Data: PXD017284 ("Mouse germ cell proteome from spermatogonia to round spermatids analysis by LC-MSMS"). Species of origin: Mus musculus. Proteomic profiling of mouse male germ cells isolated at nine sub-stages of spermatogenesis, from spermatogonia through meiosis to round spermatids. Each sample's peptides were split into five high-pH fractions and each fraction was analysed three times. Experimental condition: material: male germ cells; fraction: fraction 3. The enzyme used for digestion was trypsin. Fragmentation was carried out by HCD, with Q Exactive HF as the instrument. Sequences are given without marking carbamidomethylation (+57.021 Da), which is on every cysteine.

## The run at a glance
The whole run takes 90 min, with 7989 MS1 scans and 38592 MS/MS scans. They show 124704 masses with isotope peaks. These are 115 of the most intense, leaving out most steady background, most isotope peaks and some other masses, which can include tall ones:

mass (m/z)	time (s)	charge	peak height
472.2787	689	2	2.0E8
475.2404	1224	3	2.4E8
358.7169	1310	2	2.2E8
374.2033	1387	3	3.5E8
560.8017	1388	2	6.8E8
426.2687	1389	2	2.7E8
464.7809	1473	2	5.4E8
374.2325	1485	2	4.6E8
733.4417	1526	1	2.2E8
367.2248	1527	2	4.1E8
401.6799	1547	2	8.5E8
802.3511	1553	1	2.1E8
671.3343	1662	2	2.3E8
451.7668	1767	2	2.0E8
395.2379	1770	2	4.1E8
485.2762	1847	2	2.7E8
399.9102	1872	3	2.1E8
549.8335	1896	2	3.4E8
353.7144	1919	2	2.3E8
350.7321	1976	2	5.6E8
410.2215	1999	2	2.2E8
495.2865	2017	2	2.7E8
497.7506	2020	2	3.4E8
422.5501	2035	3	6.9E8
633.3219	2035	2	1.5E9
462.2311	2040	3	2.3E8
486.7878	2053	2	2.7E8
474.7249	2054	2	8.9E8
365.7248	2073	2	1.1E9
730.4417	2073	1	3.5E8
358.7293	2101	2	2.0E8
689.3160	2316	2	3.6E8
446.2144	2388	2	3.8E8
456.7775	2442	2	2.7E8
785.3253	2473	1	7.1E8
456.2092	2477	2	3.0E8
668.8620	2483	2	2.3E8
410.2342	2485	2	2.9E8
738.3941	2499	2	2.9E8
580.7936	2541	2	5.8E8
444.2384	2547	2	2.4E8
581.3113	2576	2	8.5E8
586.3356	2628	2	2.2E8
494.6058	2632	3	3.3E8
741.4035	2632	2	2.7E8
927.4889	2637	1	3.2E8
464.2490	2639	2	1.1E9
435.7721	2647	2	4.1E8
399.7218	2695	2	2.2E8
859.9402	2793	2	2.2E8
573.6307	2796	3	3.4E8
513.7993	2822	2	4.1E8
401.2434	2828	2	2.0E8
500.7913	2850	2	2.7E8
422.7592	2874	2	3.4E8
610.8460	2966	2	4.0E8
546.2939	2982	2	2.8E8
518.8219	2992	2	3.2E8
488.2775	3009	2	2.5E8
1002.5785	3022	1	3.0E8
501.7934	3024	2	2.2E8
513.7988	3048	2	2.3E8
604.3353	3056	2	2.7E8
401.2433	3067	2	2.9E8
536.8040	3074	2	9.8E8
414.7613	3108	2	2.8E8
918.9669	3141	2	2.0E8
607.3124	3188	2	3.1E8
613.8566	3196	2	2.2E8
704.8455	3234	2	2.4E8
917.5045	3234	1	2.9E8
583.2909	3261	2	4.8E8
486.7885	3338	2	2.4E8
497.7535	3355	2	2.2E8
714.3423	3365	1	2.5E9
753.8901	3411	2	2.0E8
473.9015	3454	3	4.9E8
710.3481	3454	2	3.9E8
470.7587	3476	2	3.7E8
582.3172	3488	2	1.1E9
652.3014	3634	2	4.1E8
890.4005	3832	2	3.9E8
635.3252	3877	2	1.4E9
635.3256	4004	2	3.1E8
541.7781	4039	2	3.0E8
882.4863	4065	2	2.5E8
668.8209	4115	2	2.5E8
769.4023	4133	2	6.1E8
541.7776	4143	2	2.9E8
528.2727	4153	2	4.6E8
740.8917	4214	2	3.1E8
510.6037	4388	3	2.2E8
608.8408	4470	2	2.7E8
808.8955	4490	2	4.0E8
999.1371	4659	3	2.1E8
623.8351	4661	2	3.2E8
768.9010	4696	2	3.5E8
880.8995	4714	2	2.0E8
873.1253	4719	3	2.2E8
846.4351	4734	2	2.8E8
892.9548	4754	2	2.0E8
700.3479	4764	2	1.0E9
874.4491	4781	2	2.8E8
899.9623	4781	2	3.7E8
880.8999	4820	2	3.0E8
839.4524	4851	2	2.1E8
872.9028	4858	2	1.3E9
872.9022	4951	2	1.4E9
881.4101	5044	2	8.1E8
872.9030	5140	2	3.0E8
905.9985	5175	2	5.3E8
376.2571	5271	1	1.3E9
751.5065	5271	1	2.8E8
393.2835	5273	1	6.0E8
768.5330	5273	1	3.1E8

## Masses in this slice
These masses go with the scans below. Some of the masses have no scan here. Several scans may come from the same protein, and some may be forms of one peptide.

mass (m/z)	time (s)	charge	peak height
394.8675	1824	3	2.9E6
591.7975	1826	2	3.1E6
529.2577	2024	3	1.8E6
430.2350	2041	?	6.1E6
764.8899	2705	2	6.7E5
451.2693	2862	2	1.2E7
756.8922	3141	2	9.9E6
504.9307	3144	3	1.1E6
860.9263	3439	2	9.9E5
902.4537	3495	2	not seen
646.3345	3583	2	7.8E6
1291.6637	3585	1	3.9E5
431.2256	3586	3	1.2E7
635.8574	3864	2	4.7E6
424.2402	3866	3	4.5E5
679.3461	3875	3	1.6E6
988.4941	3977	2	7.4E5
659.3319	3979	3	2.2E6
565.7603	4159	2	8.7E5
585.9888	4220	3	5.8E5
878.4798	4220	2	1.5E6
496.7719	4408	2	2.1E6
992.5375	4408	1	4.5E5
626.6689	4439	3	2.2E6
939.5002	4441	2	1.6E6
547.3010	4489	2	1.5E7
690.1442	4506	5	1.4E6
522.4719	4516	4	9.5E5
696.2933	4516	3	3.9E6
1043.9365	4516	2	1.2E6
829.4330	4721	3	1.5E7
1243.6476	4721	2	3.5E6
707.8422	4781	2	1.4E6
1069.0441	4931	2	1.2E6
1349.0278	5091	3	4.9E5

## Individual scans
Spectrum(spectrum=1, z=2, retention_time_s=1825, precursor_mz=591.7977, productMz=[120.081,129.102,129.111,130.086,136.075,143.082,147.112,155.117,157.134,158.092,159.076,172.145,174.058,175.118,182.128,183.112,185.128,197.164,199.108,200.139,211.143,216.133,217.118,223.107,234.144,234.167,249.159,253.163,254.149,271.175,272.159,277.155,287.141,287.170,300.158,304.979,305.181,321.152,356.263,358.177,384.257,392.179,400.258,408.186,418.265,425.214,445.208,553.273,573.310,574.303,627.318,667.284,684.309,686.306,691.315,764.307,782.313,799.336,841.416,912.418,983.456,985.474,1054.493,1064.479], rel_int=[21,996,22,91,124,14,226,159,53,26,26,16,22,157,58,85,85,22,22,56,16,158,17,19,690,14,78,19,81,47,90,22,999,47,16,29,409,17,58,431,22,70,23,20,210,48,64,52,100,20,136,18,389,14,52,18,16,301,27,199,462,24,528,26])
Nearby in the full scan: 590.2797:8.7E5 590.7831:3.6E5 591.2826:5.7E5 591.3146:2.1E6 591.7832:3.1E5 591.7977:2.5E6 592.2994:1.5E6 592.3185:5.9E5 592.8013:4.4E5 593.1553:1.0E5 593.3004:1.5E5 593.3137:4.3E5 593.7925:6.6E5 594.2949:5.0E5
ID: KAALDMQSYR (confidence 99%)
From: Protein Smaug homolog 2 (Samd4b, Q80XS6)
Peak annotations:
- imm R, 129.111
- imm Y, 136.075
- y(1)-NH3+, 158.092
- a(2)+, 172.145
- y(1)+, 175.118
- b(2)-H2O+, 182.128
- b(2)-NH3+, 183.112
- b(2)+, 200.139
- b(3)-H2O+, 253.163
- b(3)-NH3+, 254.149
- b(3)+, 271.175
- y(2)-NH3+, 321.152
- a(4)+, 356.263
- b(4)+, 384.257
- y(3)-NH3+, 408.186
- y(3)+, 425.214
- y(4)+, 553.273
- y(5)-NH3+, 667.284
- y(5)+, 684.309
- y(6)-NH3+, 782.313
- y(6)+, 799.336
- y(7)+, 912.418
- y(8)+, 983.456
- y(9)+, 1054.493

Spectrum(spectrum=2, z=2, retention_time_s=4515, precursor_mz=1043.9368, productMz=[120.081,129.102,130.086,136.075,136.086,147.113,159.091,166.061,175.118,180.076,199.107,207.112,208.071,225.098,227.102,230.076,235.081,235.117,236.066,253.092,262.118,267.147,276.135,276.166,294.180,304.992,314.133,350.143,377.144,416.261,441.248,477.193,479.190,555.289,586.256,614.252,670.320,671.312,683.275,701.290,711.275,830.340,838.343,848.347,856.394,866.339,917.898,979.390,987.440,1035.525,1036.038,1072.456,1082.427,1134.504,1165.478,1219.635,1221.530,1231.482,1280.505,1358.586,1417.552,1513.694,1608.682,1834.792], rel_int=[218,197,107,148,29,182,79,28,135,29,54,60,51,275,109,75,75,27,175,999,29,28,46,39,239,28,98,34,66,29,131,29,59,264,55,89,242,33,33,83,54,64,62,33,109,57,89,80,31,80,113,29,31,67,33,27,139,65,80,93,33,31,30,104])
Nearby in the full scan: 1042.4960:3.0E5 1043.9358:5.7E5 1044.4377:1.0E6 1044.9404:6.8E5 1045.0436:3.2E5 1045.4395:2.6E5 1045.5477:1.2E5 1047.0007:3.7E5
ID: DHPESYHSFMWN(+0.98)NFFK (confidence 90%); alternatively DHPESYHSFMWNN(+0.98)FFK (confidence 5%)
From: Glucosamine-6-phosphate deaminase 1 (Gnpda1, O88958)
Peak annotations (top candidate):
- imm F, 120.081
- y(1)-H2O+, 129.102
- y(1)-NH3+, 130.086
- imm Y, 136.075
- y(1)+, 147.113
- imm W, 159.091
- int. PE-CO, 199.107
- a(2)+, 225.098
- int. PE, 227.102
- int. N(+0.98)N, 230.076
- b(2)-H2O+, 235.081
- int. HP, 235.117
- b(2)+, 253.092
- int. NF, 262.118
- y(2)+, 294.180
- int. PES, 314.133
- b(3)+, 350.143
- int. N(+0.98)NF, 377.144
- y(3)+, 441.248
- b(8)++, 477.193
- b(4)+, 479.190
- y(4)+, 555.289
- int. PESYH, 614.252
- y(5)+, 670.320
- int. PESYHS, 701.290
- b(6)-H2O+, 711.275
- a(7)+, 838.343
- b(7)-H2O+, 848.347
- y(6)+, 856.394
- b(7)+, 866.339
- y(14)++, 917.898
- y(7)+, 987.440
- b(9)-H2O+, 1082.427
- y(8)+, 1134.504
- y(9)+, 1221.530
- b(10)+, 1231.482
- y(10)+, 1358.586
- b(11)+, 1417.552
- y(12)+, 1608.682
- y(14)+, 1834.792

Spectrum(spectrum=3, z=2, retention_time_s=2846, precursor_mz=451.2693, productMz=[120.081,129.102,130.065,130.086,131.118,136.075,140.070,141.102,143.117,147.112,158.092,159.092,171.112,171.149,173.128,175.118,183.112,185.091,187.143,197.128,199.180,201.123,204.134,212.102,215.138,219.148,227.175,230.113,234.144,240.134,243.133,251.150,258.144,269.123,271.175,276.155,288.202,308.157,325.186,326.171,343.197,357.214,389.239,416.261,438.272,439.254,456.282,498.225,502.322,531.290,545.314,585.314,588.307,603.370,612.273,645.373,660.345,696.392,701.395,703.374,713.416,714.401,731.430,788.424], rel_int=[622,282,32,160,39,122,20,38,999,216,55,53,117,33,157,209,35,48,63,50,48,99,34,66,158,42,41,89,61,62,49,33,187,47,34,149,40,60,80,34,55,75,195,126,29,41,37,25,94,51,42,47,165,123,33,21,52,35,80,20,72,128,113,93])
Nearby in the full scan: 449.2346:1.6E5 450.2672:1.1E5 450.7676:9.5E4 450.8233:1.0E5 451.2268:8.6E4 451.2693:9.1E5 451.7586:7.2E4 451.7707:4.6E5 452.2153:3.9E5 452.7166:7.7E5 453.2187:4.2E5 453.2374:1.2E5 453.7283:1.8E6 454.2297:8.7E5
ID: GIQTLLEK (confidence 99%)
From: Pumilio homolog 3 (Pum3, Q8BKS9)
Peak annotations:
- y(1)-H2O+, 129.102
- y(1)-NH3+, 130.086
- a(2)+, 143.117
- y(1)+, 147.112
- b(2)+, 171.112
- int. TL-CO, 187.143
- int. TL-H2O, 197.128
- int. LL-CO, 199.180
- int. QT-H2O, 212.102
- int. TL, 215.138
- int. LL, 227.175
- int. QT, 230.113
- int. LE, 243.133
- y(2)-H2O+, 258.144
- a(3)+, 271.175
- y(2)+, 276.155
- int. IQT-H2O, 325.186
- int. IQT, 343.197
- y(6)-H2O++, 357.214
- y(3)+, 389.239
- int. IQTL, 456.282
- y(4)+, 502.322
- y(5)+, 603.370
- y(6)-H2O+, 713.416
- y(6)-NH3+, 714.401
- y(6)+, 731.430

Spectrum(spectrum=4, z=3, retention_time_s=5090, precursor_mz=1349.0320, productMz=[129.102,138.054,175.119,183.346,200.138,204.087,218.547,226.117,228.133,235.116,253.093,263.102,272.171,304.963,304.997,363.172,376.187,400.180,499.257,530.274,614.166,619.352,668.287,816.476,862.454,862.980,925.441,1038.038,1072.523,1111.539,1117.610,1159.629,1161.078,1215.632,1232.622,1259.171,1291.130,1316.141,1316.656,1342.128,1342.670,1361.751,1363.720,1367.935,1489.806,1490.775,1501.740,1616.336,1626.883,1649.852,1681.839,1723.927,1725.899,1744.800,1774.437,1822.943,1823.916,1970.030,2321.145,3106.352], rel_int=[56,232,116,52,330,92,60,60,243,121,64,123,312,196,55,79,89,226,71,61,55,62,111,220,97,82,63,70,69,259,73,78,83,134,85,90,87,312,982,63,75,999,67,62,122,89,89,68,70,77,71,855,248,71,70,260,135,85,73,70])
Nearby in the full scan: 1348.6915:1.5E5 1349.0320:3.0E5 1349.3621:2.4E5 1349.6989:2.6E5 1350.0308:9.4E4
ID: NLGDVGEKETETEVLLLEHDVPHQPFSQAVLSFLPR picked at isotope +1 (confidence 90%)
From: Exosome complex exonuclease RRP44 (Dis3, Q9CSH3)
Peak annotations:
- y(1)+, 175.119
- a(2)+, 200.138
- int. QP, 226.117
- b(2)+, 228.133
- int. PH, 235.116
- int. HD, 253.093
- y(2)+, 272.171
- b(4)+, 400.180
- b(5)+, 499.257
- y(5)+, 619.352
- b(7)-NH3+, 668.287
- y(15)++, 862.454
- y(18)++, 1038.038
- b(20)++, 1111.539
- b(21)++, 1161.078
- y(21)++, 1215.632
- p-H2O+++, 1342.670
- y(12)+, 1361.751
- y(13)+, 1489.806
- y(28)++, 1616.336
- y(14)+, 1626.883
- y(15)+, 1723.927
- y(32)++, 1822.943
- b(17)-NH3+, 1823.916
- b(21)+, 2321.145

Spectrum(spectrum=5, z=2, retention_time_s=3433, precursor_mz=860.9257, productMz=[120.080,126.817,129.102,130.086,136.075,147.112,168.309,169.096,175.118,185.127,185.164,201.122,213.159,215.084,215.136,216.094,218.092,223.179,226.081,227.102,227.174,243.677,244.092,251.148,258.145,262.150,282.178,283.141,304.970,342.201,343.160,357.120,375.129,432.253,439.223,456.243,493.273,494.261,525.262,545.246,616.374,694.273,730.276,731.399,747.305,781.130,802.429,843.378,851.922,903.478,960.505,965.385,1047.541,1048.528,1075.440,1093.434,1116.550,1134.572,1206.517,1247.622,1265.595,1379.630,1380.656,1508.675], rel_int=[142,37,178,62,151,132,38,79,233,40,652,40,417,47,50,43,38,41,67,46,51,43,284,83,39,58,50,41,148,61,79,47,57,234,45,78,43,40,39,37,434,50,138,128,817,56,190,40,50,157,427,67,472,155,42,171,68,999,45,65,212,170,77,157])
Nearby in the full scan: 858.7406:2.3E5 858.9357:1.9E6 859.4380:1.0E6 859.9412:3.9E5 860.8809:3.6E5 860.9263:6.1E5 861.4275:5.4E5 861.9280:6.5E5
ID: LVENMSSGTADALGLSR (confidence 99%)
From: PRKCA-binding protein (Pick1, Q62083)
Peak annotations:
- y(1)+, 175.118
- int. AL, 185.127
- a(2)+, 185.164
- int. LS, 201.122
- b(2)+, 213.159
- int. EN-H2O, 226.081
- int. EN, 244.092
- int. GLS, 258.145
- y(2)+, 262.150
- b(3)+, 342.201
- int. VEN, 343.160
- int. ENM-H2O, 357.120
- int. ENM, 375.129
- y(4)+, 432.253
- b(4)-NH3+, 439.223
- b(4)+, 456.243
- y(6)+, 616.374
- y(7)+, 731.399
- y(8)+, 802.429
- p-H2O++, 851.922
- y(9)+, 903.478
- y(10)+, 960.505
- y(11)+, 1047.541
- y(12)-H2O+, 1116.550
- y(12)+, 1134.572
- y(13)+, 1265.595
- y(15)+, 1508.675

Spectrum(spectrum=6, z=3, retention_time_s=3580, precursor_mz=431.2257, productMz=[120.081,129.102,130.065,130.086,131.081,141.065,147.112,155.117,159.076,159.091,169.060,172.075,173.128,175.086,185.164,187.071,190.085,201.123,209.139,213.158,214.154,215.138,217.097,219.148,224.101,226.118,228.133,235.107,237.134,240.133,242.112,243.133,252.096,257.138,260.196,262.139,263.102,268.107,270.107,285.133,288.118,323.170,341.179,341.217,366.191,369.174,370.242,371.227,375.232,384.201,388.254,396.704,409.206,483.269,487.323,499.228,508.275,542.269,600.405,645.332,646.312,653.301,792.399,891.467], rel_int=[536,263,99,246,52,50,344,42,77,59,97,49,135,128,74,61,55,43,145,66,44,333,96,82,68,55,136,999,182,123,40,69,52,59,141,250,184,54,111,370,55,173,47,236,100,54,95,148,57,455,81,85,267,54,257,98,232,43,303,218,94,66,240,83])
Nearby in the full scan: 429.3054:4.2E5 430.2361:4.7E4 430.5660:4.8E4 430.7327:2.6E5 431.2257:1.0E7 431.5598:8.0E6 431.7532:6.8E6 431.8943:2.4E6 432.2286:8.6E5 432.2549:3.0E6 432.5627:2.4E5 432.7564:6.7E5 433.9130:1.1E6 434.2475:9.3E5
ID: IEGTVFHVFDK (confidence 99%)
From: Exosome complex exonuclease RRP44 (Dis3, Q9CSH3)
Peak annotations:
- imm F, 120.081
- y(1)-H2O+, 129.102
- y(1)-NH3+, 130.086
- y(1)+, 147.112
- a(2)+, 215.138
- b(2)+, 243.133
- y(2)+, 262.139
- int. EGT-H2O, 270.107
- int. EGT, 288.118
- y(5)++, 323.170
- int. VFH, 384.201
- y(6)++, 396.704
- y(3)+, 409.206
- int. VFHV, 483.269
- int. HVFD, 499.228
- y(4)+, 508.275
- y(5)+, 645.332
- y(6)+, 792.399
- y(7)+, 891.467

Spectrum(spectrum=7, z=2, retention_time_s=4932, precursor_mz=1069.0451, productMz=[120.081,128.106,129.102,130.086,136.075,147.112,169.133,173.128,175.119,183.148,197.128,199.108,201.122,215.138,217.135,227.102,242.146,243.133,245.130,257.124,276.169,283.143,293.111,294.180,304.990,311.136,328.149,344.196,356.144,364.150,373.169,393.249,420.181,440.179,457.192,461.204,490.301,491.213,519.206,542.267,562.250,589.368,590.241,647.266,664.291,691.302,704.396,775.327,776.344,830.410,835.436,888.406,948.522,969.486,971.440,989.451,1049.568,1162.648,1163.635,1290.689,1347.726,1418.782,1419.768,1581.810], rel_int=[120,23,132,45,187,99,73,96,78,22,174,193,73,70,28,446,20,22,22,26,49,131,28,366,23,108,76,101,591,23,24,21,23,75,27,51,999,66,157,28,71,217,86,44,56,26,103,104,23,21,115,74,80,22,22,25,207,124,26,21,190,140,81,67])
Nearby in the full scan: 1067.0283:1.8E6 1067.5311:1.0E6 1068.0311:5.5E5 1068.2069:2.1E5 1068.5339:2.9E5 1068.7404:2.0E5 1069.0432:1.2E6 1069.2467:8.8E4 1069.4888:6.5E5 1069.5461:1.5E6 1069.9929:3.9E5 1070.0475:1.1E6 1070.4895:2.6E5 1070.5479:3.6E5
ID: VTPEEYAGQITLMDVPVFK (confidence 99%)
From: Ras-specific guanine nucleotide-releasing factor RalGPS2 (Ralgps2, Q9ERD6)
Peak annotations:
- imm F, 120.081
- y(1)-H2O+, 129.102
- y(1)-NH3+, 130.086
- imm Y, 136.075
- y(1)+, 147.112
- int. VP-CO, 169.133
- a(2)+, 173.128
- int. VP, 197.128
- int. TP, 199.108
- b(2)+, 201.122
- int. IT, 215.138
- int. LM-CO, 217.135
- int. PE, 227.102
- int. LM, 245.130
- int. AGQ, 257.124
- y(2)-H2O+, 276.169
- int. EY, 293.111
- y(2)+, 294.180
- int. TPE, 328.149
- int. PVF, 344.196
- int. PEE, 356.144
- int. EYA, 364.150
- y(3)+, 393.249
- int. TPEE, 457.192
- int. TLMD, 461.204
- y(4)+, 490.301
- int. PEEY, 519.206
- y(5)+, 589.368
- int. PEEYA, 590.241
- int. PEEYAG, 647.266
- y(6)+, 704.396
- y(7)+, 835.436
- y(8)+, 948.522
- y(9)+, 1049.568
- y(10)+, 1162.648
- y(12)+, 1347.726
- y(13)+, 1418.782
- y(14)+, 1581.810

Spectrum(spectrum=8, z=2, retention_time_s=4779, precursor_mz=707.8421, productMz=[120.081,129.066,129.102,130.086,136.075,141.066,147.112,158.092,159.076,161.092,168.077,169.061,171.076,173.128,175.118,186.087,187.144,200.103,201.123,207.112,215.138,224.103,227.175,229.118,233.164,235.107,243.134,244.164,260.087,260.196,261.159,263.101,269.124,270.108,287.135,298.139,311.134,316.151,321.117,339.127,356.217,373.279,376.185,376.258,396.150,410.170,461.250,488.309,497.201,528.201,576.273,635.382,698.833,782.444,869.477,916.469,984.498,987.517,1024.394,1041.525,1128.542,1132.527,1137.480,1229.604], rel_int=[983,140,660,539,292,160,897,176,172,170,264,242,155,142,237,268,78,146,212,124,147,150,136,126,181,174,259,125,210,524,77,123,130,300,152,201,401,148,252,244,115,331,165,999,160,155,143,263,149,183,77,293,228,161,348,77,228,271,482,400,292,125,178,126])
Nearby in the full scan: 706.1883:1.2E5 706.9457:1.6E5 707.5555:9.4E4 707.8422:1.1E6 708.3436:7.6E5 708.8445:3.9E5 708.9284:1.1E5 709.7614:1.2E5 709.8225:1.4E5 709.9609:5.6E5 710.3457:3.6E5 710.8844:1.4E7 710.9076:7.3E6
ID: QGTSGDSFFDLLK (confidence 99%)
From: Signal-induced proliferation-associated 1-like protein 1 (Sipa1l1, Q8C0T5)
Peak annotations:
- imm F, 120.081
- y(1)-H2O+, 129.102
- y(1)-NH3+, 130.086
- int. GT-H2O, 141.066
- y(1)+, 147.112
- a(2)+, 158.092
- int. GT, 159.076
- b(2)-H2O+, 168.077
- b(2)-NH3+, 169.061
- b(2)+, 186.087
- int. DL-CO, 201.123
- int. SF-CO, 207.112
- int. LL, 227.175
- int. DL, 229.118
- int. SF, 235.107
- int. SGD, 260.087
- y(2)+, 260.196
- int. FD, 263.101
- b(3)-H2O+, 269.124
- b(3)-NH3+, 270.108
- b(3)+, 287.135
- y(3)+, 373.279
- int. FDL, 376.185
- int. FFD, 410.170
- y(4)+, 488.309
- int. DSFF, 497.201
- b(6)-H2O+, 528.201
- y(5)+, 635.382
- p-H2O++, 698.833
- y(6)+, 782.444
- y(7)+, 869.477
- y(8)+, 984.498
- b(10)-H2O+, 1024.394
- y(9)+, 1041.525
- y(10)+, 1128.542
- b(11)-H2O+, 1137.480
- y(11)+, 1229.604

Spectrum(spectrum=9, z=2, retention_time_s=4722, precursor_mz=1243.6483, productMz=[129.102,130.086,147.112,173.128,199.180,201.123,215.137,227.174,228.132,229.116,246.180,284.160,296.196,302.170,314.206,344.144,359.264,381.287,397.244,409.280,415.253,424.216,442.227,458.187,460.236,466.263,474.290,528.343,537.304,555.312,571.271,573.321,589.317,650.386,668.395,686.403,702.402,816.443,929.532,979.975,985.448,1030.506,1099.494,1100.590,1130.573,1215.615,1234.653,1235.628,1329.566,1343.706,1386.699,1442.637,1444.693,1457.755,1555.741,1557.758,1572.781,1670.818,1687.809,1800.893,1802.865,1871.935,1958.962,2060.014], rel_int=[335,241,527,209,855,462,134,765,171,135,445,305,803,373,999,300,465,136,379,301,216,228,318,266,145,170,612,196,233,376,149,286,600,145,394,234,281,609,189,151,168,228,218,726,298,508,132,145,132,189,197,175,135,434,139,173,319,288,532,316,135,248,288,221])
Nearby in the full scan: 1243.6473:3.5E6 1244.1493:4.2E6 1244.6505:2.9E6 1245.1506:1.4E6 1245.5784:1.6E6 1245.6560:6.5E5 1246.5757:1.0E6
ID: LISLTSALDDNKDGNINIDDLVK (confidence 99%)
From: Mitochondrial proton/calcium exchanger protein (Letm1, Q9Z2I0)
Peak annotations:
- y(1)-H2O+, 129.102
- y(1)-NH3+, 130.086
- y(1)+, 147.112
- int. IS-CO, 173.128
- a(2)+, 199.180
- int. IS, 201.123
- int. LT, 215.137
- b(2)+, 227.174
- int. NI, 228.132
- int. LD, 229.116
- y(2)+, 246.180
- int. SLT-H2O, 284.160
- b(3)-H2O+, 296.196
- int. SLT, 302.170
- b(3)+, 314.206
- int. LDD, 344.144
- y(3)+, 359.264
- b(4)-H2O+, 409.280
- int. ISLT, 415.253
- int. LDDN, 458.187
- y(4)+, 474.290
- b(5)+, 528.343
- y(5)+, 589.317
- b(7)-H2O+, 668.395
- b(7)+, 686.403
- y(6)+, 702.402
- y(7)+, 816.443
- y(8)+, 929.532
- y(18)++, 979.975
- y(19)++, 1030.506
- y(10)+, 1100.590
- y(21)++, 1130.573
- y(11)+, 1215.615
- p-H2O++, 1234.653
- y(12)+, 1343.706
- b(13)+, 1386.699
- y(13)+, 1457.755
- y(14)-NH3+, 1555.741
- b(15)+, 1557.758
- y(14)+, 1572.781
- y(15)+, 1687.809
- y(16)+, 1800.893
- y(17)+, 1871.935
- y(18)+, 1958.962
- y(19)+, 2060.014

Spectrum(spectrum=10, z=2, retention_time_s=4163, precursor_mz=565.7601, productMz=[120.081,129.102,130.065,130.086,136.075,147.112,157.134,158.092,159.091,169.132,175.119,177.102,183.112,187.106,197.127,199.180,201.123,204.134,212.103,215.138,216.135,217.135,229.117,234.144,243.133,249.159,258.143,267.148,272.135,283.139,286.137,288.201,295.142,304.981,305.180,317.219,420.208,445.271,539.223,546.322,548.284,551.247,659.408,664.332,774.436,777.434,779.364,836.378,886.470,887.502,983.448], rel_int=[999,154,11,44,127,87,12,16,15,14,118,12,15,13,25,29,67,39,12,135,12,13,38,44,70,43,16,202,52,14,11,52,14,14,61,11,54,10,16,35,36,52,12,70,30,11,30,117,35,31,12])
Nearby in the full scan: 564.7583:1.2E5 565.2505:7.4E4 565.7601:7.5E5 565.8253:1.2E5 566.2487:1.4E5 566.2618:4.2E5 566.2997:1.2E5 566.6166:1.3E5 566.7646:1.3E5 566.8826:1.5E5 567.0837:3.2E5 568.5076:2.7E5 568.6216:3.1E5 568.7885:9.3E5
ID: FFGN(+0.98)LMDASK (confidence 99%)
From: Phosphoglucomutase-1 (Pgm1, Q9D0F9)
Peak annotations:
- imm F, 120.081
- y(1)-H2O+, 129.102
- y(1)-NH3+, 130.086
- y(1)+, 147.112
- int. N(+0.98)L-CO, 201.123
- y(2)-H2O+, 216.135
- int. N(+0.98)L, 229.117
- y(2)+, 234.144
- a(2)+, 267.148
- int. GN(+0.98)L, 286.137
- b(2)+, 295.142
- y(3)+, 305.180
- y(4)+, 420.208
- y(5)+, 551.247
- y(6)+, 664.332
- y(7)+, 779.364
- y(8)+, 836.378
- y(9)+, 983.448

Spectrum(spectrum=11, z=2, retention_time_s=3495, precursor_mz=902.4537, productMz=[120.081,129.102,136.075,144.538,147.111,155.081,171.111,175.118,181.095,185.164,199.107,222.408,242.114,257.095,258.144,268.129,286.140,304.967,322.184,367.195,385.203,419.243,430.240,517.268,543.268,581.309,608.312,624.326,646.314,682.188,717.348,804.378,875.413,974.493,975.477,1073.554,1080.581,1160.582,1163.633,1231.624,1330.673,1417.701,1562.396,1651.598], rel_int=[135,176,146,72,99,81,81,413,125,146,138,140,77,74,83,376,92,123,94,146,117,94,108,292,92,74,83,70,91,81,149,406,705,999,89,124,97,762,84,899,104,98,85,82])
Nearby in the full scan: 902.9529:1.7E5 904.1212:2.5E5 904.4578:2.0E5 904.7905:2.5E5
ID: STPTSVASVVASAESPASR (confidence 99%)
From: Transcriptional repressor p66 alpha (Gatad2a, Q8CHY6)
Peak annotations:
- int. VA, 171.111
- y(1)+, 175.118
- int. TP-H2O, 181.095
- int. TP, 199.107
- a(3)+, 258.144
- b(3)-H2O+, 268.129
- b(3)+, 286.140
- y(4)+, 430.240
- y(5)+, 517.268
- y(6)+, 646.314
- y(7)+, 717.348
- y(8)+, 804.378
- y(9)+, 875.413
- y(10)+, 974.493
- y(11)+, 1073.554
- y(12)+, 1160.582
- y(13)+, 1231.624
- y(14)+, 1330.673
- y(15)+, 1417.701

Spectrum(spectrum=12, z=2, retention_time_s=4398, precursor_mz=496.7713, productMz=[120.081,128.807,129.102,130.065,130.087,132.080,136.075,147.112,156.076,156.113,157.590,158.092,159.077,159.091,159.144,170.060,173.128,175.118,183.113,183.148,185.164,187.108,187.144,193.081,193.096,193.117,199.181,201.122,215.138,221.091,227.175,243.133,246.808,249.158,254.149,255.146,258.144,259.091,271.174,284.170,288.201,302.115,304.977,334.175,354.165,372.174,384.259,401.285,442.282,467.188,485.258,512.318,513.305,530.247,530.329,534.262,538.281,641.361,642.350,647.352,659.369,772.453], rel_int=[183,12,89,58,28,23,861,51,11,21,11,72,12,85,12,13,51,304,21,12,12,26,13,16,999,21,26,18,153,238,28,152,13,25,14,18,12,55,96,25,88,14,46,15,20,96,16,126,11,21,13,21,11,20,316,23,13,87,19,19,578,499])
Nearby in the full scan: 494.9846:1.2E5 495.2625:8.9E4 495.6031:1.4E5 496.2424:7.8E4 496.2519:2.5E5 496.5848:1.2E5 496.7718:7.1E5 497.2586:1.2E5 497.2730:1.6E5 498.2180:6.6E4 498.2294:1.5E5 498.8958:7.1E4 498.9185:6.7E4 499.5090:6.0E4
ID: GYLEELLR (confidence 99%)
From: RUN domain-containing protein 3B (Rundc3b, Q6PDC0) (or a close relative)
Peak annotations:
- imm Y, 136.075
- y(1)-NH3+, 158.092
- y(1)+, 175.118
- a(2)+, 193.096
- int. LL-CO, 199.181
- int. LE-CO, 215.138
- b(2)+, 221.091
- int. LL, 227.175
- int. LE, 243.133
- int. EE, 259.091
- y(2)-NH3+, 271.174
- y(2)+, 288.201
- b(3)+, 334.175
- int. LEE-H2O, 354.165
- int. LEE, 372.174
- y(3)-NH3+, 384.259
- y(3)+, 401.285
- int. LEEL, 485.258
- y(4)-H2O+, 512.318
- y(4)-NH3+, 513.305
- y(4)+, 530.329
- y(5)-H2O+, 641.361
- y(5)+, 659.369
- y(6)+, 772.453

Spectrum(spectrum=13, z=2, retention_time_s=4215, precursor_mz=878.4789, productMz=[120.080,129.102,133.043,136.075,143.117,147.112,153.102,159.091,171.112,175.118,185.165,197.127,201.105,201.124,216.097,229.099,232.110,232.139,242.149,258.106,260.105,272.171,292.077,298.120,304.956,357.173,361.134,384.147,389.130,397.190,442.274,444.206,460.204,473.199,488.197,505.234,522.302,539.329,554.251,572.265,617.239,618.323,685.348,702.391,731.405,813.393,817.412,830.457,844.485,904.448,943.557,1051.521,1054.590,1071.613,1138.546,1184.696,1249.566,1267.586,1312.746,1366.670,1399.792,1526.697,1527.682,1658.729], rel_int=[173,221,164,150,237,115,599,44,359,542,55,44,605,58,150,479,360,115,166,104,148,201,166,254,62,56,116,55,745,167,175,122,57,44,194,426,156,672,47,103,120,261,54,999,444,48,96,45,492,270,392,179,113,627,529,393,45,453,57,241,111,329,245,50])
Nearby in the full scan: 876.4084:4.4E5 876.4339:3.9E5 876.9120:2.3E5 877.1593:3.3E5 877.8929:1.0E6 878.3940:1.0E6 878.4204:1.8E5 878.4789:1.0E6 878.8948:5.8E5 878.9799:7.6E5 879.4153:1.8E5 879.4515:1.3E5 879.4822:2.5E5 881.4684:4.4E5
ID: VAADSQLQVILITNDR (confidence 99%)
From: Exosome complex exonuclease RRP44 (Dis3, Q9CSH3)
Peak annotations:
- a(2)+, 143.117
- b(2)-H2O+, 153.102
- b(2)+, 171.112
- y(1)+, 175.118
- b(3)+, 242.149
- int. AAD, 258.106
- b(4)+, 357.173
- b(5)+, 444.206
- y(4)+, 505.234
- b(6)-H2O+, 554.251
- b(6)+, 572.265
- y(5)+, 618.323
- b(7)+, 685.348
- y(6)+, 731.405
- y(7)+, 844.485
- y(8)+, 943.557
- y(9)-NH3+, 1054.590
- y(9)+, 1071.613
- y(10)+, 1184.696
- y(11)+, 1312.746
- y(12)+, 1399.792

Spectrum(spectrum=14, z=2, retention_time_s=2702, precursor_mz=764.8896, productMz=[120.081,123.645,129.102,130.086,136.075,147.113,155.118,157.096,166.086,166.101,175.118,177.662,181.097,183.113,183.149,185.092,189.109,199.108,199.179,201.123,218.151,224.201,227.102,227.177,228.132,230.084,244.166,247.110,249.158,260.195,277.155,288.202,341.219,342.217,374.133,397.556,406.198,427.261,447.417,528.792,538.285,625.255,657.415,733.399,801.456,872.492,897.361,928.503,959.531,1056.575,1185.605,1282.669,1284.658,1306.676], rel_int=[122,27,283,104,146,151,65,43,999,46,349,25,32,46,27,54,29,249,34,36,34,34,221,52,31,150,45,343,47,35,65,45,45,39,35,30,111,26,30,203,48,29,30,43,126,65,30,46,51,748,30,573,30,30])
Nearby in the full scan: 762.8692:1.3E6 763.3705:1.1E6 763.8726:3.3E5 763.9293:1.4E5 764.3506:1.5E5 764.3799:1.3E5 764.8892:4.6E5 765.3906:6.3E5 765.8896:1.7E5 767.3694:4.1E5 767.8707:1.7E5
ID: VM(+15.99)PEPSAGSAQGLLR (confidence 99%)
From: Transcriptional repressor p66 alpha (Gatad2a, Q8CHY6)
Peak annotations:
- int. PS-CO, 157.096
- y(1)+, 175.118
- b(2)-CH4SO+, 183.113
- int. PS, 185.092
- int. PE-CO, 199.108
- int. LL-CO, 199.179
- int. PE, 227.102
- int. LL, 227.177
- b(2)+, 247.110
- y(2)+, 288.202
- y(11)++, 528.792
- y(8)+, 801.456
- y(9)+, 872.492
- y(10)+, 959.531
- y(11)+, 1056.575
- y(13)+, 1282.669

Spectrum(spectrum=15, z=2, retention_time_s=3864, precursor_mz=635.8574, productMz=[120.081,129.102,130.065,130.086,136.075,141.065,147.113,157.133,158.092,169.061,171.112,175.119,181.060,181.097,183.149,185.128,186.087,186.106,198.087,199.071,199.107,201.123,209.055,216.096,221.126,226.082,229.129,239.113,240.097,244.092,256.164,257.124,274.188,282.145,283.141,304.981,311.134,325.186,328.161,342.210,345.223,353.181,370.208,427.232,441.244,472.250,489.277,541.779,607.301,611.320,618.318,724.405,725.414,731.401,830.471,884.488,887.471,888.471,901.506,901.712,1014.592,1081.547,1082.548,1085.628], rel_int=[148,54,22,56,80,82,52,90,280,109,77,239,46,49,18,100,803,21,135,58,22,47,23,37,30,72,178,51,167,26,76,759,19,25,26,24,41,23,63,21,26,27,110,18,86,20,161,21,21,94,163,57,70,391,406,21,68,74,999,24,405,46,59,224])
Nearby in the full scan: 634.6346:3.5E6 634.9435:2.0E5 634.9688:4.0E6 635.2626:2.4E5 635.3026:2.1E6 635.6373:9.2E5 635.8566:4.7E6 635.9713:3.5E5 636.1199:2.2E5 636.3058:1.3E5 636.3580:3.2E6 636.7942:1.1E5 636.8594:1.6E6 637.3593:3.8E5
ID: NAAIAVLENTVR (confidence 99%)
From: Coiled-coil domain-containing protein 92 (Ccdc92, Q8VDN4)
Peak annotations:
- int. AI-CO, 157.133
- a(2)+, 158.092
- b(2)-NH3+, 169.061
- int. AV, 171.112
- y(1)+, 175.119
- int. AI, 185.128
- b(2)+, 186.087
- int. NT-H2O, 198.087
- int. TV, 201.123
- int. NT, 216.096
- int. EN-H2O, 226.082
- a(3)+, 229.129
- b(3)-H2O+, 239.113
- b(3)-NH3+, 240.097
- int. EN, 244.092
- int. AAI, 256.164
- b(3)+, 257.124
- y(2)+, 274.188
- a(4)+, 342.210
- b(4)-NH3+, 353.181
- b(4)+, 370.208
- b(5)+, 441.244
- y(4)-NH3+, 472.250
- y(4)+, 489.277
- y(5)+, 618.318
- y(6)+, 731.401
- y(7)+, 830.471
- y(8)-NH3+, 884.488
- y(8)+, 901.506
- y(9)+, 1014.592
- y(10)+, 1085.628

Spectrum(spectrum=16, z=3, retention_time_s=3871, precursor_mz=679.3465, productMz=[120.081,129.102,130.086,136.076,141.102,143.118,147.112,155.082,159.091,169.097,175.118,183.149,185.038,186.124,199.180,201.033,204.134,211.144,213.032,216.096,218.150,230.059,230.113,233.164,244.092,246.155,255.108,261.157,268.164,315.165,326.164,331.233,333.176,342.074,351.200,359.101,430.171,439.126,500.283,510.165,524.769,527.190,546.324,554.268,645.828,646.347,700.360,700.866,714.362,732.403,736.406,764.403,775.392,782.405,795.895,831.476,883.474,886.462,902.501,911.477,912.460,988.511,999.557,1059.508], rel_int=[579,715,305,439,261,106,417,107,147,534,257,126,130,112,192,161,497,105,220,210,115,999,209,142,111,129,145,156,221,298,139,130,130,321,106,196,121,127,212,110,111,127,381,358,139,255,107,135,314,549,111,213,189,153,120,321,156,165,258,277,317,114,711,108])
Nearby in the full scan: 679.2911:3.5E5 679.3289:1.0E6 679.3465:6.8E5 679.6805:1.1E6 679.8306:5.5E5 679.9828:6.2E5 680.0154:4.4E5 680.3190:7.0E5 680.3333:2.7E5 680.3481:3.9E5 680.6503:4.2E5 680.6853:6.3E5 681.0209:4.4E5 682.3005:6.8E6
ID: DRPGQPLFHLEHYIEGK (confidence 99%)
From: Eukaryotic elongation factor 2 kinase (Eef2k, O08796)
Peak annotations:
- imm F, 120.081
- y(1)-H2O+, 129.102
- y(1)-NH3+, 130.086
- imm Y, 136.076
- y(1)+, 147.112
- y(2)-H2O+, 186.124
- y(2)+, 204.134
- b(2)-NH3+, 255.108
- y(3)-H2O+, 315.165
- b(6)++, 326.164
- y(3)+, 333.176
- int. EHY, 430.171
- b(9)++, 524.769
- b(5)+, 554.268
- b(11)++, 645.828
- b(12)++, 714.362
- a(7)+, 736.406
- b(7)+, 764.403
- b(13)++, 795.895
- a(8)+, 883.474
- b(8)+, 911.477
- y(8)+, 988.511

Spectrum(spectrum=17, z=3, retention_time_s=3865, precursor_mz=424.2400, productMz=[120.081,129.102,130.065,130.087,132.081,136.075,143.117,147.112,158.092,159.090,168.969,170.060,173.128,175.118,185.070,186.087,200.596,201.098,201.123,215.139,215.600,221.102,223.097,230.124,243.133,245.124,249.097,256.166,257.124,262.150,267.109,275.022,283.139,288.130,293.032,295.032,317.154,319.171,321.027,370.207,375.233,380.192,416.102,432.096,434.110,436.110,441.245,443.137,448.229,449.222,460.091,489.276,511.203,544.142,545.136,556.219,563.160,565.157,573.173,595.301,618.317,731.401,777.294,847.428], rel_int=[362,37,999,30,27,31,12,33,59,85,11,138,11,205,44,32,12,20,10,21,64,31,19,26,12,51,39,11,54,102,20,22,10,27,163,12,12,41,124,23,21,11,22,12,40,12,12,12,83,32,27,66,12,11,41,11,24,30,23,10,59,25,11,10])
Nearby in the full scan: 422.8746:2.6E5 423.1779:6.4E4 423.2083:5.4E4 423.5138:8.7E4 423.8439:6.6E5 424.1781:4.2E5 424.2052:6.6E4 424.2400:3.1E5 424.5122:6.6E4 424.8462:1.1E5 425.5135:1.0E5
The same neutral mass as scan 15, at another charge and at about the same time. The peaks in common include that scan's b(2)+, b(3)+, b(4)+, b(5)+, y(1)+, y(4)+, y(5)+ and y(6)+.
ID: NAAIAVLENTVR (confidence 99%)
From: Coiled-coil domain-containing protein 92 (Ccdc92, Q8VDN4)
Peak annotations:
- a(2)+, 158.092
- y(1)+, 175.118
- b(2)+, 186.087
- b(3)+, 257.124
- b(4)+, 370.207
- y(3)+, 375.233
- b(5)+, 441.245
- y(4)+, 489.276
- y(5)+, 618.317
- y(6)+, 731.401

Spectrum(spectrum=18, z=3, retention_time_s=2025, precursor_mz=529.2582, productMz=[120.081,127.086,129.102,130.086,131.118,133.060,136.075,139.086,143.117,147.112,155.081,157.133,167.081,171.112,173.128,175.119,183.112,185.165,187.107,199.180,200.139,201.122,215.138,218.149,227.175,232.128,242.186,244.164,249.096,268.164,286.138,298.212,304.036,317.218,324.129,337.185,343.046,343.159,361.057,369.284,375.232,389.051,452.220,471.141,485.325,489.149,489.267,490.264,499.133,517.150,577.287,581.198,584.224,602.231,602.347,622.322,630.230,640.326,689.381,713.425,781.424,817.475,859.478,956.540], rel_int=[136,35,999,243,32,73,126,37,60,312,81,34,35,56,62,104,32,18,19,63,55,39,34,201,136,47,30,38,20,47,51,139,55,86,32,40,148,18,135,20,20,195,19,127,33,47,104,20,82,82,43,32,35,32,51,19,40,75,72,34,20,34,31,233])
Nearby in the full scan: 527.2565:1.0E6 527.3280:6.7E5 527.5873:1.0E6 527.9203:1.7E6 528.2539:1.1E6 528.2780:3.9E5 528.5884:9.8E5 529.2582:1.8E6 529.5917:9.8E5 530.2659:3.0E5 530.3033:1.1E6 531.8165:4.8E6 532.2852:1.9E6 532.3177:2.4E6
ID: no reliable match

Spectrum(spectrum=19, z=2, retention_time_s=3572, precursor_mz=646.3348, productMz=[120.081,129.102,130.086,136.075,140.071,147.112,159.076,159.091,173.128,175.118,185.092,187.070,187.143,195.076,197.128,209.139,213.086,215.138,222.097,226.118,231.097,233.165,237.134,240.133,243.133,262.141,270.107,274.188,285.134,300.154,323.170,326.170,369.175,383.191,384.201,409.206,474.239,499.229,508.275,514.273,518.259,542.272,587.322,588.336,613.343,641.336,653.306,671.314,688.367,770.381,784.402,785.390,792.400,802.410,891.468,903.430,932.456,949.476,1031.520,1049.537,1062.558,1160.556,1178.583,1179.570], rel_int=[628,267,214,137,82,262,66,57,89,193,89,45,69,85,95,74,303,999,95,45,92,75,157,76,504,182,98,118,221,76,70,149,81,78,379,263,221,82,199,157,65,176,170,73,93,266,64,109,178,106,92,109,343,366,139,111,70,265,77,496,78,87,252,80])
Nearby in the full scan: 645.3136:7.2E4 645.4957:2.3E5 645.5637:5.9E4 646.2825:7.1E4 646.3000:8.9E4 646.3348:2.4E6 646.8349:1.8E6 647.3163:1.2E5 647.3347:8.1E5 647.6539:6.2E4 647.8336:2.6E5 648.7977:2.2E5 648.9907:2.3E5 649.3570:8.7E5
The same neutral mass as scan 6, in a different charge state and at about the same time. Shared peaks include that scan's b(2)+, y(1)+, y(2)+, y(3)+, y(4)+, y(5)++, y(6)+ and y(7)+.
ID: IEGTVFHVFDK (confidence 99%)
From: Exosome complex exonuclease RRP44 (Dis3, Q9CSH3)
Peak annotations:
- imm F, 120.081
- y(1)-H2O+, 129.102
- y(1)-NH3+, 130.086
- y(1)+, 147.112
- int. GT, 159.076
- int. EG, 187.070
- int. HV-CO, 209.139
- a(2)+, 215.138
- int. HV, 237.134
- b(2)+, 243.133
- y(2)+, 262.141
- int. FH, 285.134
- b(3)+, 300.154
- y(5)++, 323.170
- b(4)-H2O+, 383.191
- int. VFH, 384.201
- y(3)+, 409.206
- int. HVFD, 499.229
- y(4)+, 508.275
- b(7)+, 784.402
- y(6)+, 792.400
- y(7)+, 891.468
- y(9)-H2O+, 1031.520
- y(9)+, 1049.537
- y(10)+, 1178.583
Further peaks fit a co-eluting peptide: ETLFNTLANNR (2+, m/z 646.83): y(1)+ 175.118, b(2)+ 231.097, y(4)+ 474.239, y(5)+ 587.322, y(6)+ 688.367, y(7)+ 802.410, y(8)+ 949.476, y(9)+ 1062.558

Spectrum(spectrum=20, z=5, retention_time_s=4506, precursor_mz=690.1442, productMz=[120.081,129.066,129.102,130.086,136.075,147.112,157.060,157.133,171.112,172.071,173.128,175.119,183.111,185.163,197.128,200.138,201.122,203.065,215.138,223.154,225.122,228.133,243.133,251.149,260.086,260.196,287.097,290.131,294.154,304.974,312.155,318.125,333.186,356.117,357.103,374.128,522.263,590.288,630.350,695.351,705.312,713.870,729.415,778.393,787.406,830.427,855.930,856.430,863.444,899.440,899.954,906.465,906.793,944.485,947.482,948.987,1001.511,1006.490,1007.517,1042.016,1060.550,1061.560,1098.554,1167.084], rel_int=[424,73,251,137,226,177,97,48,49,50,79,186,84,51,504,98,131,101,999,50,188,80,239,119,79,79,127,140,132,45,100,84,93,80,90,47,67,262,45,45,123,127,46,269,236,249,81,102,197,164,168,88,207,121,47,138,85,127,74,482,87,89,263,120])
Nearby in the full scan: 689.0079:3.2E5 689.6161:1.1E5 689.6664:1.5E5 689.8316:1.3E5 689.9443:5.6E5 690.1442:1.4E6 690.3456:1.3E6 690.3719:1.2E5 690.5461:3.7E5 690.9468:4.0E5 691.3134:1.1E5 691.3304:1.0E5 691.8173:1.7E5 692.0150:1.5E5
ID: ELSN(+0.98)GNLEVGVHIADVSHFIRPGNALDQESAR picked at isotope +1 (confidence 70%); alternatively ELSNGN(+0.98)LEVGVHIADVSHFIRPGNALDQESAR picked at isotope +1 (confidence 15%)
From: Exosome complex exonuclease RRP44 (Dis3, Q9CSH3)
Peak annotations (top candidate):
- imm F, 120.081
- int. GN, 172.071
- int. LS-CO, 173.128
- y(1)+, 175.119
- int. LS-H2O, 183.111
- int. NL-CO, 200.138
- int. LS, 201.122
- int. SN(+0.98), 203.065
- a(2)+, 215.138
- int. HI-CO, 223.154
- b(2)-H2O+, 225.122
- int. NL, 228.133
- b(2)+, 243.133
- int. HI, 251.149
- int. SN(+0.98)G, 260.086
- int. N(+0.98)GN, 287.097
- int. GVH, 294.154
- b(3)-H2O+, 312.155
- y(3)+, 333.186
- int. SN(+0.98)GN, 374.128
- y(5)+, 590.288
- y(6)+, 705.312
- y(13)++, 713.870
- y(21)+++, 778.393
- y(14)++, 787.406
- y(23)+++, 830.427
- y(15)++, 855.930
- y(15)++ 13C, 856.430
- y(24)+++, 863.444
- y(16)++, 899.440
- y(25)+++, 906.465
- y(25)+++ 13C, 906.793
- y(17)++, 948.987
- y(18)++, 1006.490
- y(19)++, 1042.016
- y(20)++, 1098.554
- y(21)++, 1167.084

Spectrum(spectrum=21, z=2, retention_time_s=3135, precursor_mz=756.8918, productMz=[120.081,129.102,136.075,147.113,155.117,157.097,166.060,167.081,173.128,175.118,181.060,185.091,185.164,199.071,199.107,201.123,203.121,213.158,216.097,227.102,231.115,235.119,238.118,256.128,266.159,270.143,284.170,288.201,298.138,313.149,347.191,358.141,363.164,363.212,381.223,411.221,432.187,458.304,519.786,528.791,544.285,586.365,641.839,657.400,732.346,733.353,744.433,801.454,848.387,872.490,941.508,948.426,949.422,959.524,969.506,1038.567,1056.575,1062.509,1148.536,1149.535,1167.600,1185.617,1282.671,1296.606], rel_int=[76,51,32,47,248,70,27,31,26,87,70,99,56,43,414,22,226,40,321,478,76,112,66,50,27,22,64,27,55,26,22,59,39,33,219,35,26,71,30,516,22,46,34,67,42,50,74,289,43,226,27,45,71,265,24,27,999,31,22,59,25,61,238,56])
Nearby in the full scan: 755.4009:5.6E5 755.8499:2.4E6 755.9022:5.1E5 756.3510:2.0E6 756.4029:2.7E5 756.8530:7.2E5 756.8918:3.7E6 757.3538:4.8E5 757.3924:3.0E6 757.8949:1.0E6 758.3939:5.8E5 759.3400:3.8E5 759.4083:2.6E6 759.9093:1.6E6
Relative to scan 14, the neutral mass is about 16.00 Da lighter. Shared peaks include scan 14's y(1)+, y(2)+, y(8)+, y(9)+, y(10)+, y(11)+, y(11)++ and y(13)+. Shifted by that mass: scan 14's b(2)+ to 231.115.
ID: VMPEPSAGSAQGLLR (confidence 99%)
From: Transcriptional repressor p66 alpha (Gatad2a, Q8CHY6)
Peak annotations:
- int. PS-CO, 157.097
- int. PS-H2O, 167.081
- y(1)+, 175.118
- int. PS, 185.091
- int. PE-CO, 199.107
- a(2)+, 203.121
- int. SAG, 216.097
- int. PE, 227.102
- b(2)+, 231.115
- int. PSA-H2O, 238.118
- int. PSA, 256.128
- y(2)+, 288.201
- int. PSAG, 313.149
- int. MPE, 358.141
- y(4)+, 458.304
- y(11)-H2O++, 519.786
- y(11)++, 528.791
- y(5)+, 586.365
- y(13)++, 641.839
- y(6)+, 657.400
- y(7)+, 744.433
- y(8)+, 801.454
- y(9)+, 872.490
- y(10)-H2O+, 941.508
- y(10)+, 959.524
- y(11)-H2O+, 1038.567
- y(11)+, 1056.575
- y(12)-H2O+, 1167.600
- y(12)+, 1185.617
- y(13)+, 1282.671

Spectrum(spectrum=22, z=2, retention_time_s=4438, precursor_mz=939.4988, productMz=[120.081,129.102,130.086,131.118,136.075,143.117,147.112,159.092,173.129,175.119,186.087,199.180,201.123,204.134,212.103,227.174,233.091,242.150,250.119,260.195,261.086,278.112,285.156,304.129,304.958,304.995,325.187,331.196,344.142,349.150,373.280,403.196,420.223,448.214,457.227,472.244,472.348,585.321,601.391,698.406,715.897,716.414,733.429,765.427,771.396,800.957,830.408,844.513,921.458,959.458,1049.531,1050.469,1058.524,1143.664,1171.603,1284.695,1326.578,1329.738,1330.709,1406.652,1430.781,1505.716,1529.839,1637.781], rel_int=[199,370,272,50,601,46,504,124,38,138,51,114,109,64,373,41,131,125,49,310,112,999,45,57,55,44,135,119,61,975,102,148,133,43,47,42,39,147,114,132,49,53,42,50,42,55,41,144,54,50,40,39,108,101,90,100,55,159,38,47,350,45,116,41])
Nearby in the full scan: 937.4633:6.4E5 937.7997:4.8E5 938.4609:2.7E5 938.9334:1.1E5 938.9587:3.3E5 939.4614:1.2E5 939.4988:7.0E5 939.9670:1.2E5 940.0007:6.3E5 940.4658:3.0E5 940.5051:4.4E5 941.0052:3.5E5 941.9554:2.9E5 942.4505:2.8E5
ID: YNAVTGEWLKDEVLIK (confidence 99%)
From: Eukaryotic elongation factor 2 kinase (Eef2k, O08796)
Peak annotations:
- y(1)-H2O+, 129.102
- y(1)-NH3+, 130.086
- imm Y, 136.075
- y(1)+, 147.112
- imm W, 159.092
- int. VT-CO, 173.129
- int. NA, 186.087
- int. LI-CO, 199.180
- int. VT, 201.123
- int. LI, 227.174
- a(2)+, 250.119
- y(2)+, 260.195
- b(2)-NH3+, 261.086
- b(2)+, 278.112
- int. NAV, 285.156
- int. DEV, 344.142
- b(3)+, 349.150
- y(3)+, 373.280
- a(4)+, 420.223
- b(4)+, 448.214
- int. DEVL, 457.227
- y(4)+, 472.348
- y(5)+, 601.391
- y(6)-H2O+, 698.406
- y(12)++, 715.897
- y(6)+, 716.414
- y(13)++, 765.427
- y(14)++, 800.957
- y(7)+, 844.513
- y(9)+, 1143.664
- y(11)+, 1329.738
- b(12)+, 1406.652
- y(12)+, 1430.781
- b(13)+, 1505.716
- y(13)+, 1529.839

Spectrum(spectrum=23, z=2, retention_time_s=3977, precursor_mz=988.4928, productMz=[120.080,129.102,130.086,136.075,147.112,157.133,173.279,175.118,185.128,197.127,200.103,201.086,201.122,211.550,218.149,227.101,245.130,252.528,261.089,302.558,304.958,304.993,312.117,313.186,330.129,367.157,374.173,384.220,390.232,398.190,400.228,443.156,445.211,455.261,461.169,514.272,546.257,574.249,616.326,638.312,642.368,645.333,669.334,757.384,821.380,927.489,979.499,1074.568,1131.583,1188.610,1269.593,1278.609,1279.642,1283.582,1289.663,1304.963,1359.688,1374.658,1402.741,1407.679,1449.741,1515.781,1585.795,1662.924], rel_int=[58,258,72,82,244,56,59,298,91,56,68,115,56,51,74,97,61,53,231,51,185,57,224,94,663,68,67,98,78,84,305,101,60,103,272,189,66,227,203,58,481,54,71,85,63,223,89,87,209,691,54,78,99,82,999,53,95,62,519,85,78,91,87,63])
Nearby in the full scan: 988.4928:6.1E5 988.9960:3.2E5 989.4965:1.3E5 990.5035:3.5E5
ID: EAEMLLTGGFGLDKNPQR (confidence 99%)
From: Eukaryotic elongation factor 2 kinase (Eef2k, O08796)
Peak annotations:
- imm F, 120.080
- y(1)+, 175.118
- b(2)+, 201.086
- int. ML, 245.130
- int. EM, 261.089
- b(3)-H2O+, 312.117
- b(3)+, 330.129
- int. EML, 374.173
- y(3)+, 400.228
- b(4)-H2O+, 443.156
- int. AEML, 445.211
- b(4)+, 461.169
- y(4)+, 514.272
- a(5)+, 546.257
- b(5)+, 574.249
- y(5)+, 642.368
- y(12)++, 645.333
- b(6)-H2O+, 669.334
- y(6)+, 757.384
- y(8)+, 927.489
- p-H2O++, 979.499
- y(9)+, 1074.568
- y(10)+, 1131.583
- y(11)+, 1188.610
- y(12)+, 1289.663
- y(13)+, 1402.741

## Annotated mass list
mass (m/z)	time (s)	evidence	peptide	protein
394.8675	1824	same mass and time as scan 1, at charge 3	KAALDMQSYR	Samd4b
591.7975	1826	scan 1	KAALDMQSYR	Samd4b
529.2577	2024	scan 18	unassigned	-
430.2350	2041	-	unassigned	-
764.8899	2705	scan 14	VM(+15.99)PEPSAGSAQGLLR	Gatad2a
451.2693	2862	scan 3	GIQTLLEK	Pum3
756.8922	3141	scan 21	VMPEPSAGSAQGLLR	Gatad2a
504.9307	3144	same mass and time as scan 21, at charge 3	VMPEPSAGSAQGLLR	Gatad2a
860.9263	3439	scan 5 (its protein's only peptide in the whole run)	LVENMSSGTADALGLSR	Pick1 (rests on one peptide)
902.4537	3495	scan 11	STPTSVASVVASAESPASR	Gatad2a
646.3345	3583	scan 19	IEGTVFHVFDK	Dis3
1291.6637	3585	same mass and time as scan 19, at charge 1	IEGTVFHVFDK	Dis3
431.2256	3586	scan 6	IEGTVFHVFDK	Dis3
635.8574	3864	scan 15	NAAIAVLENTVR	Ccdc92
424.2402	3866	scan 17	NAAIAVLENTVR	Ccdc92
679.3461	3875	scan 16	DRPGQPLFHLEHYIEGK	Eef2k
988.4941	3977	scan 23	EAEMLLTGGFGLDKNPQR	Eef2k
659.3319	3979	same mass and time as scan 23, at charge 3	EAEMLLTGGFGLDKNPQR	Eef2k
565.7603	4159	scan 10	FFGN(+0.98)LMDASK	Pgm1
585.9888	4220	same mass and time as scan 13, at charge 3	VAADSQLQVILITNDR	Dis3
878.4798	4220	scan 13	VAADSQLQVILITNDR	Dis3
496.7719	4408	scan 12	GYLEELLR	Rundc3b (or a close relative)
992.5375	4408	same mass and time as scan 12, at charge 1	GYLEELLR	Rundc3b (or a close relative)
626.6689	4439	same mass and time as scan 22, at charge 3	YNAVTGEWLKDEVLIK	Eef2k
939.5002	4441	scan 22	YNAVTGEWLKDEVLIK	Eef2k
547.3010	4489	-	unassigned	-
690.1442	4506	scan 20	ELSN(+0.98)GNLEVGVHIADVSHFIRPGNALDQESAR picked at isotope +1 (uncertain)	Dis3
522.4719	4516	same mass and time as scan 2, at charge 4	DHPESYHSFMWN(+0.98)NFFK (site uncertain)	Gnpda1
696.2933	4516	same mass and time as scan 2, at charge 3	DHPESYHSFMWN(+0.98)NFFK (site uncertain)	Gnpda1
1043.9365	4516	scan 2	DHPESYHSFMWN(+0.98)NFFK (site uncertain)	Gnpda1
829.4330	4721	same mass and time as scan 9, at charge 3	LISLTSALDDNKDGNINIDDLVK	Letm1
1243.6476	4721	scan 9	LISLTSALDDNKDGNINIDDLVK	Letm1
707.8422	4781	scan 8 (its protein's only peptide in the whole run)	QGTSGDSFFDLLK	Sipa1l1 (rests on one peptide)
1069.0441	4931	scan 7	VTPEEYAGQITLMDVPVFK	Ralgps2
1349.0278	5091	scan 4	NLGDVGEKETETEVLLLEHDVPHQPFSQAVLSFLPR picked at isotope +1	Dis3

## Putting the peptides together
- Scans 4, 6, 13, 19 and 20: 4 peptides of Exosome complex exonuclease RRP44 (Dis3, Q9CSH3). These scans cover residues 163-178, 419-454, 494-525 and 896-906 of its 958 residues.
- Scans 11, 14 and 21: 2 peptides of Transcriptional repressor p66 alpha (Gatad2a, Q8CHY6). These scans cover residues 46-60 and 321-339 of its 629 residues.
- Scans 16, 22 and 23: 3 peptides of Eukaryotic elongation factor 2 kinase (Eef2k, O08796). These scans cover residues 116-131, 218-234 and 670-687 of its 724 residues.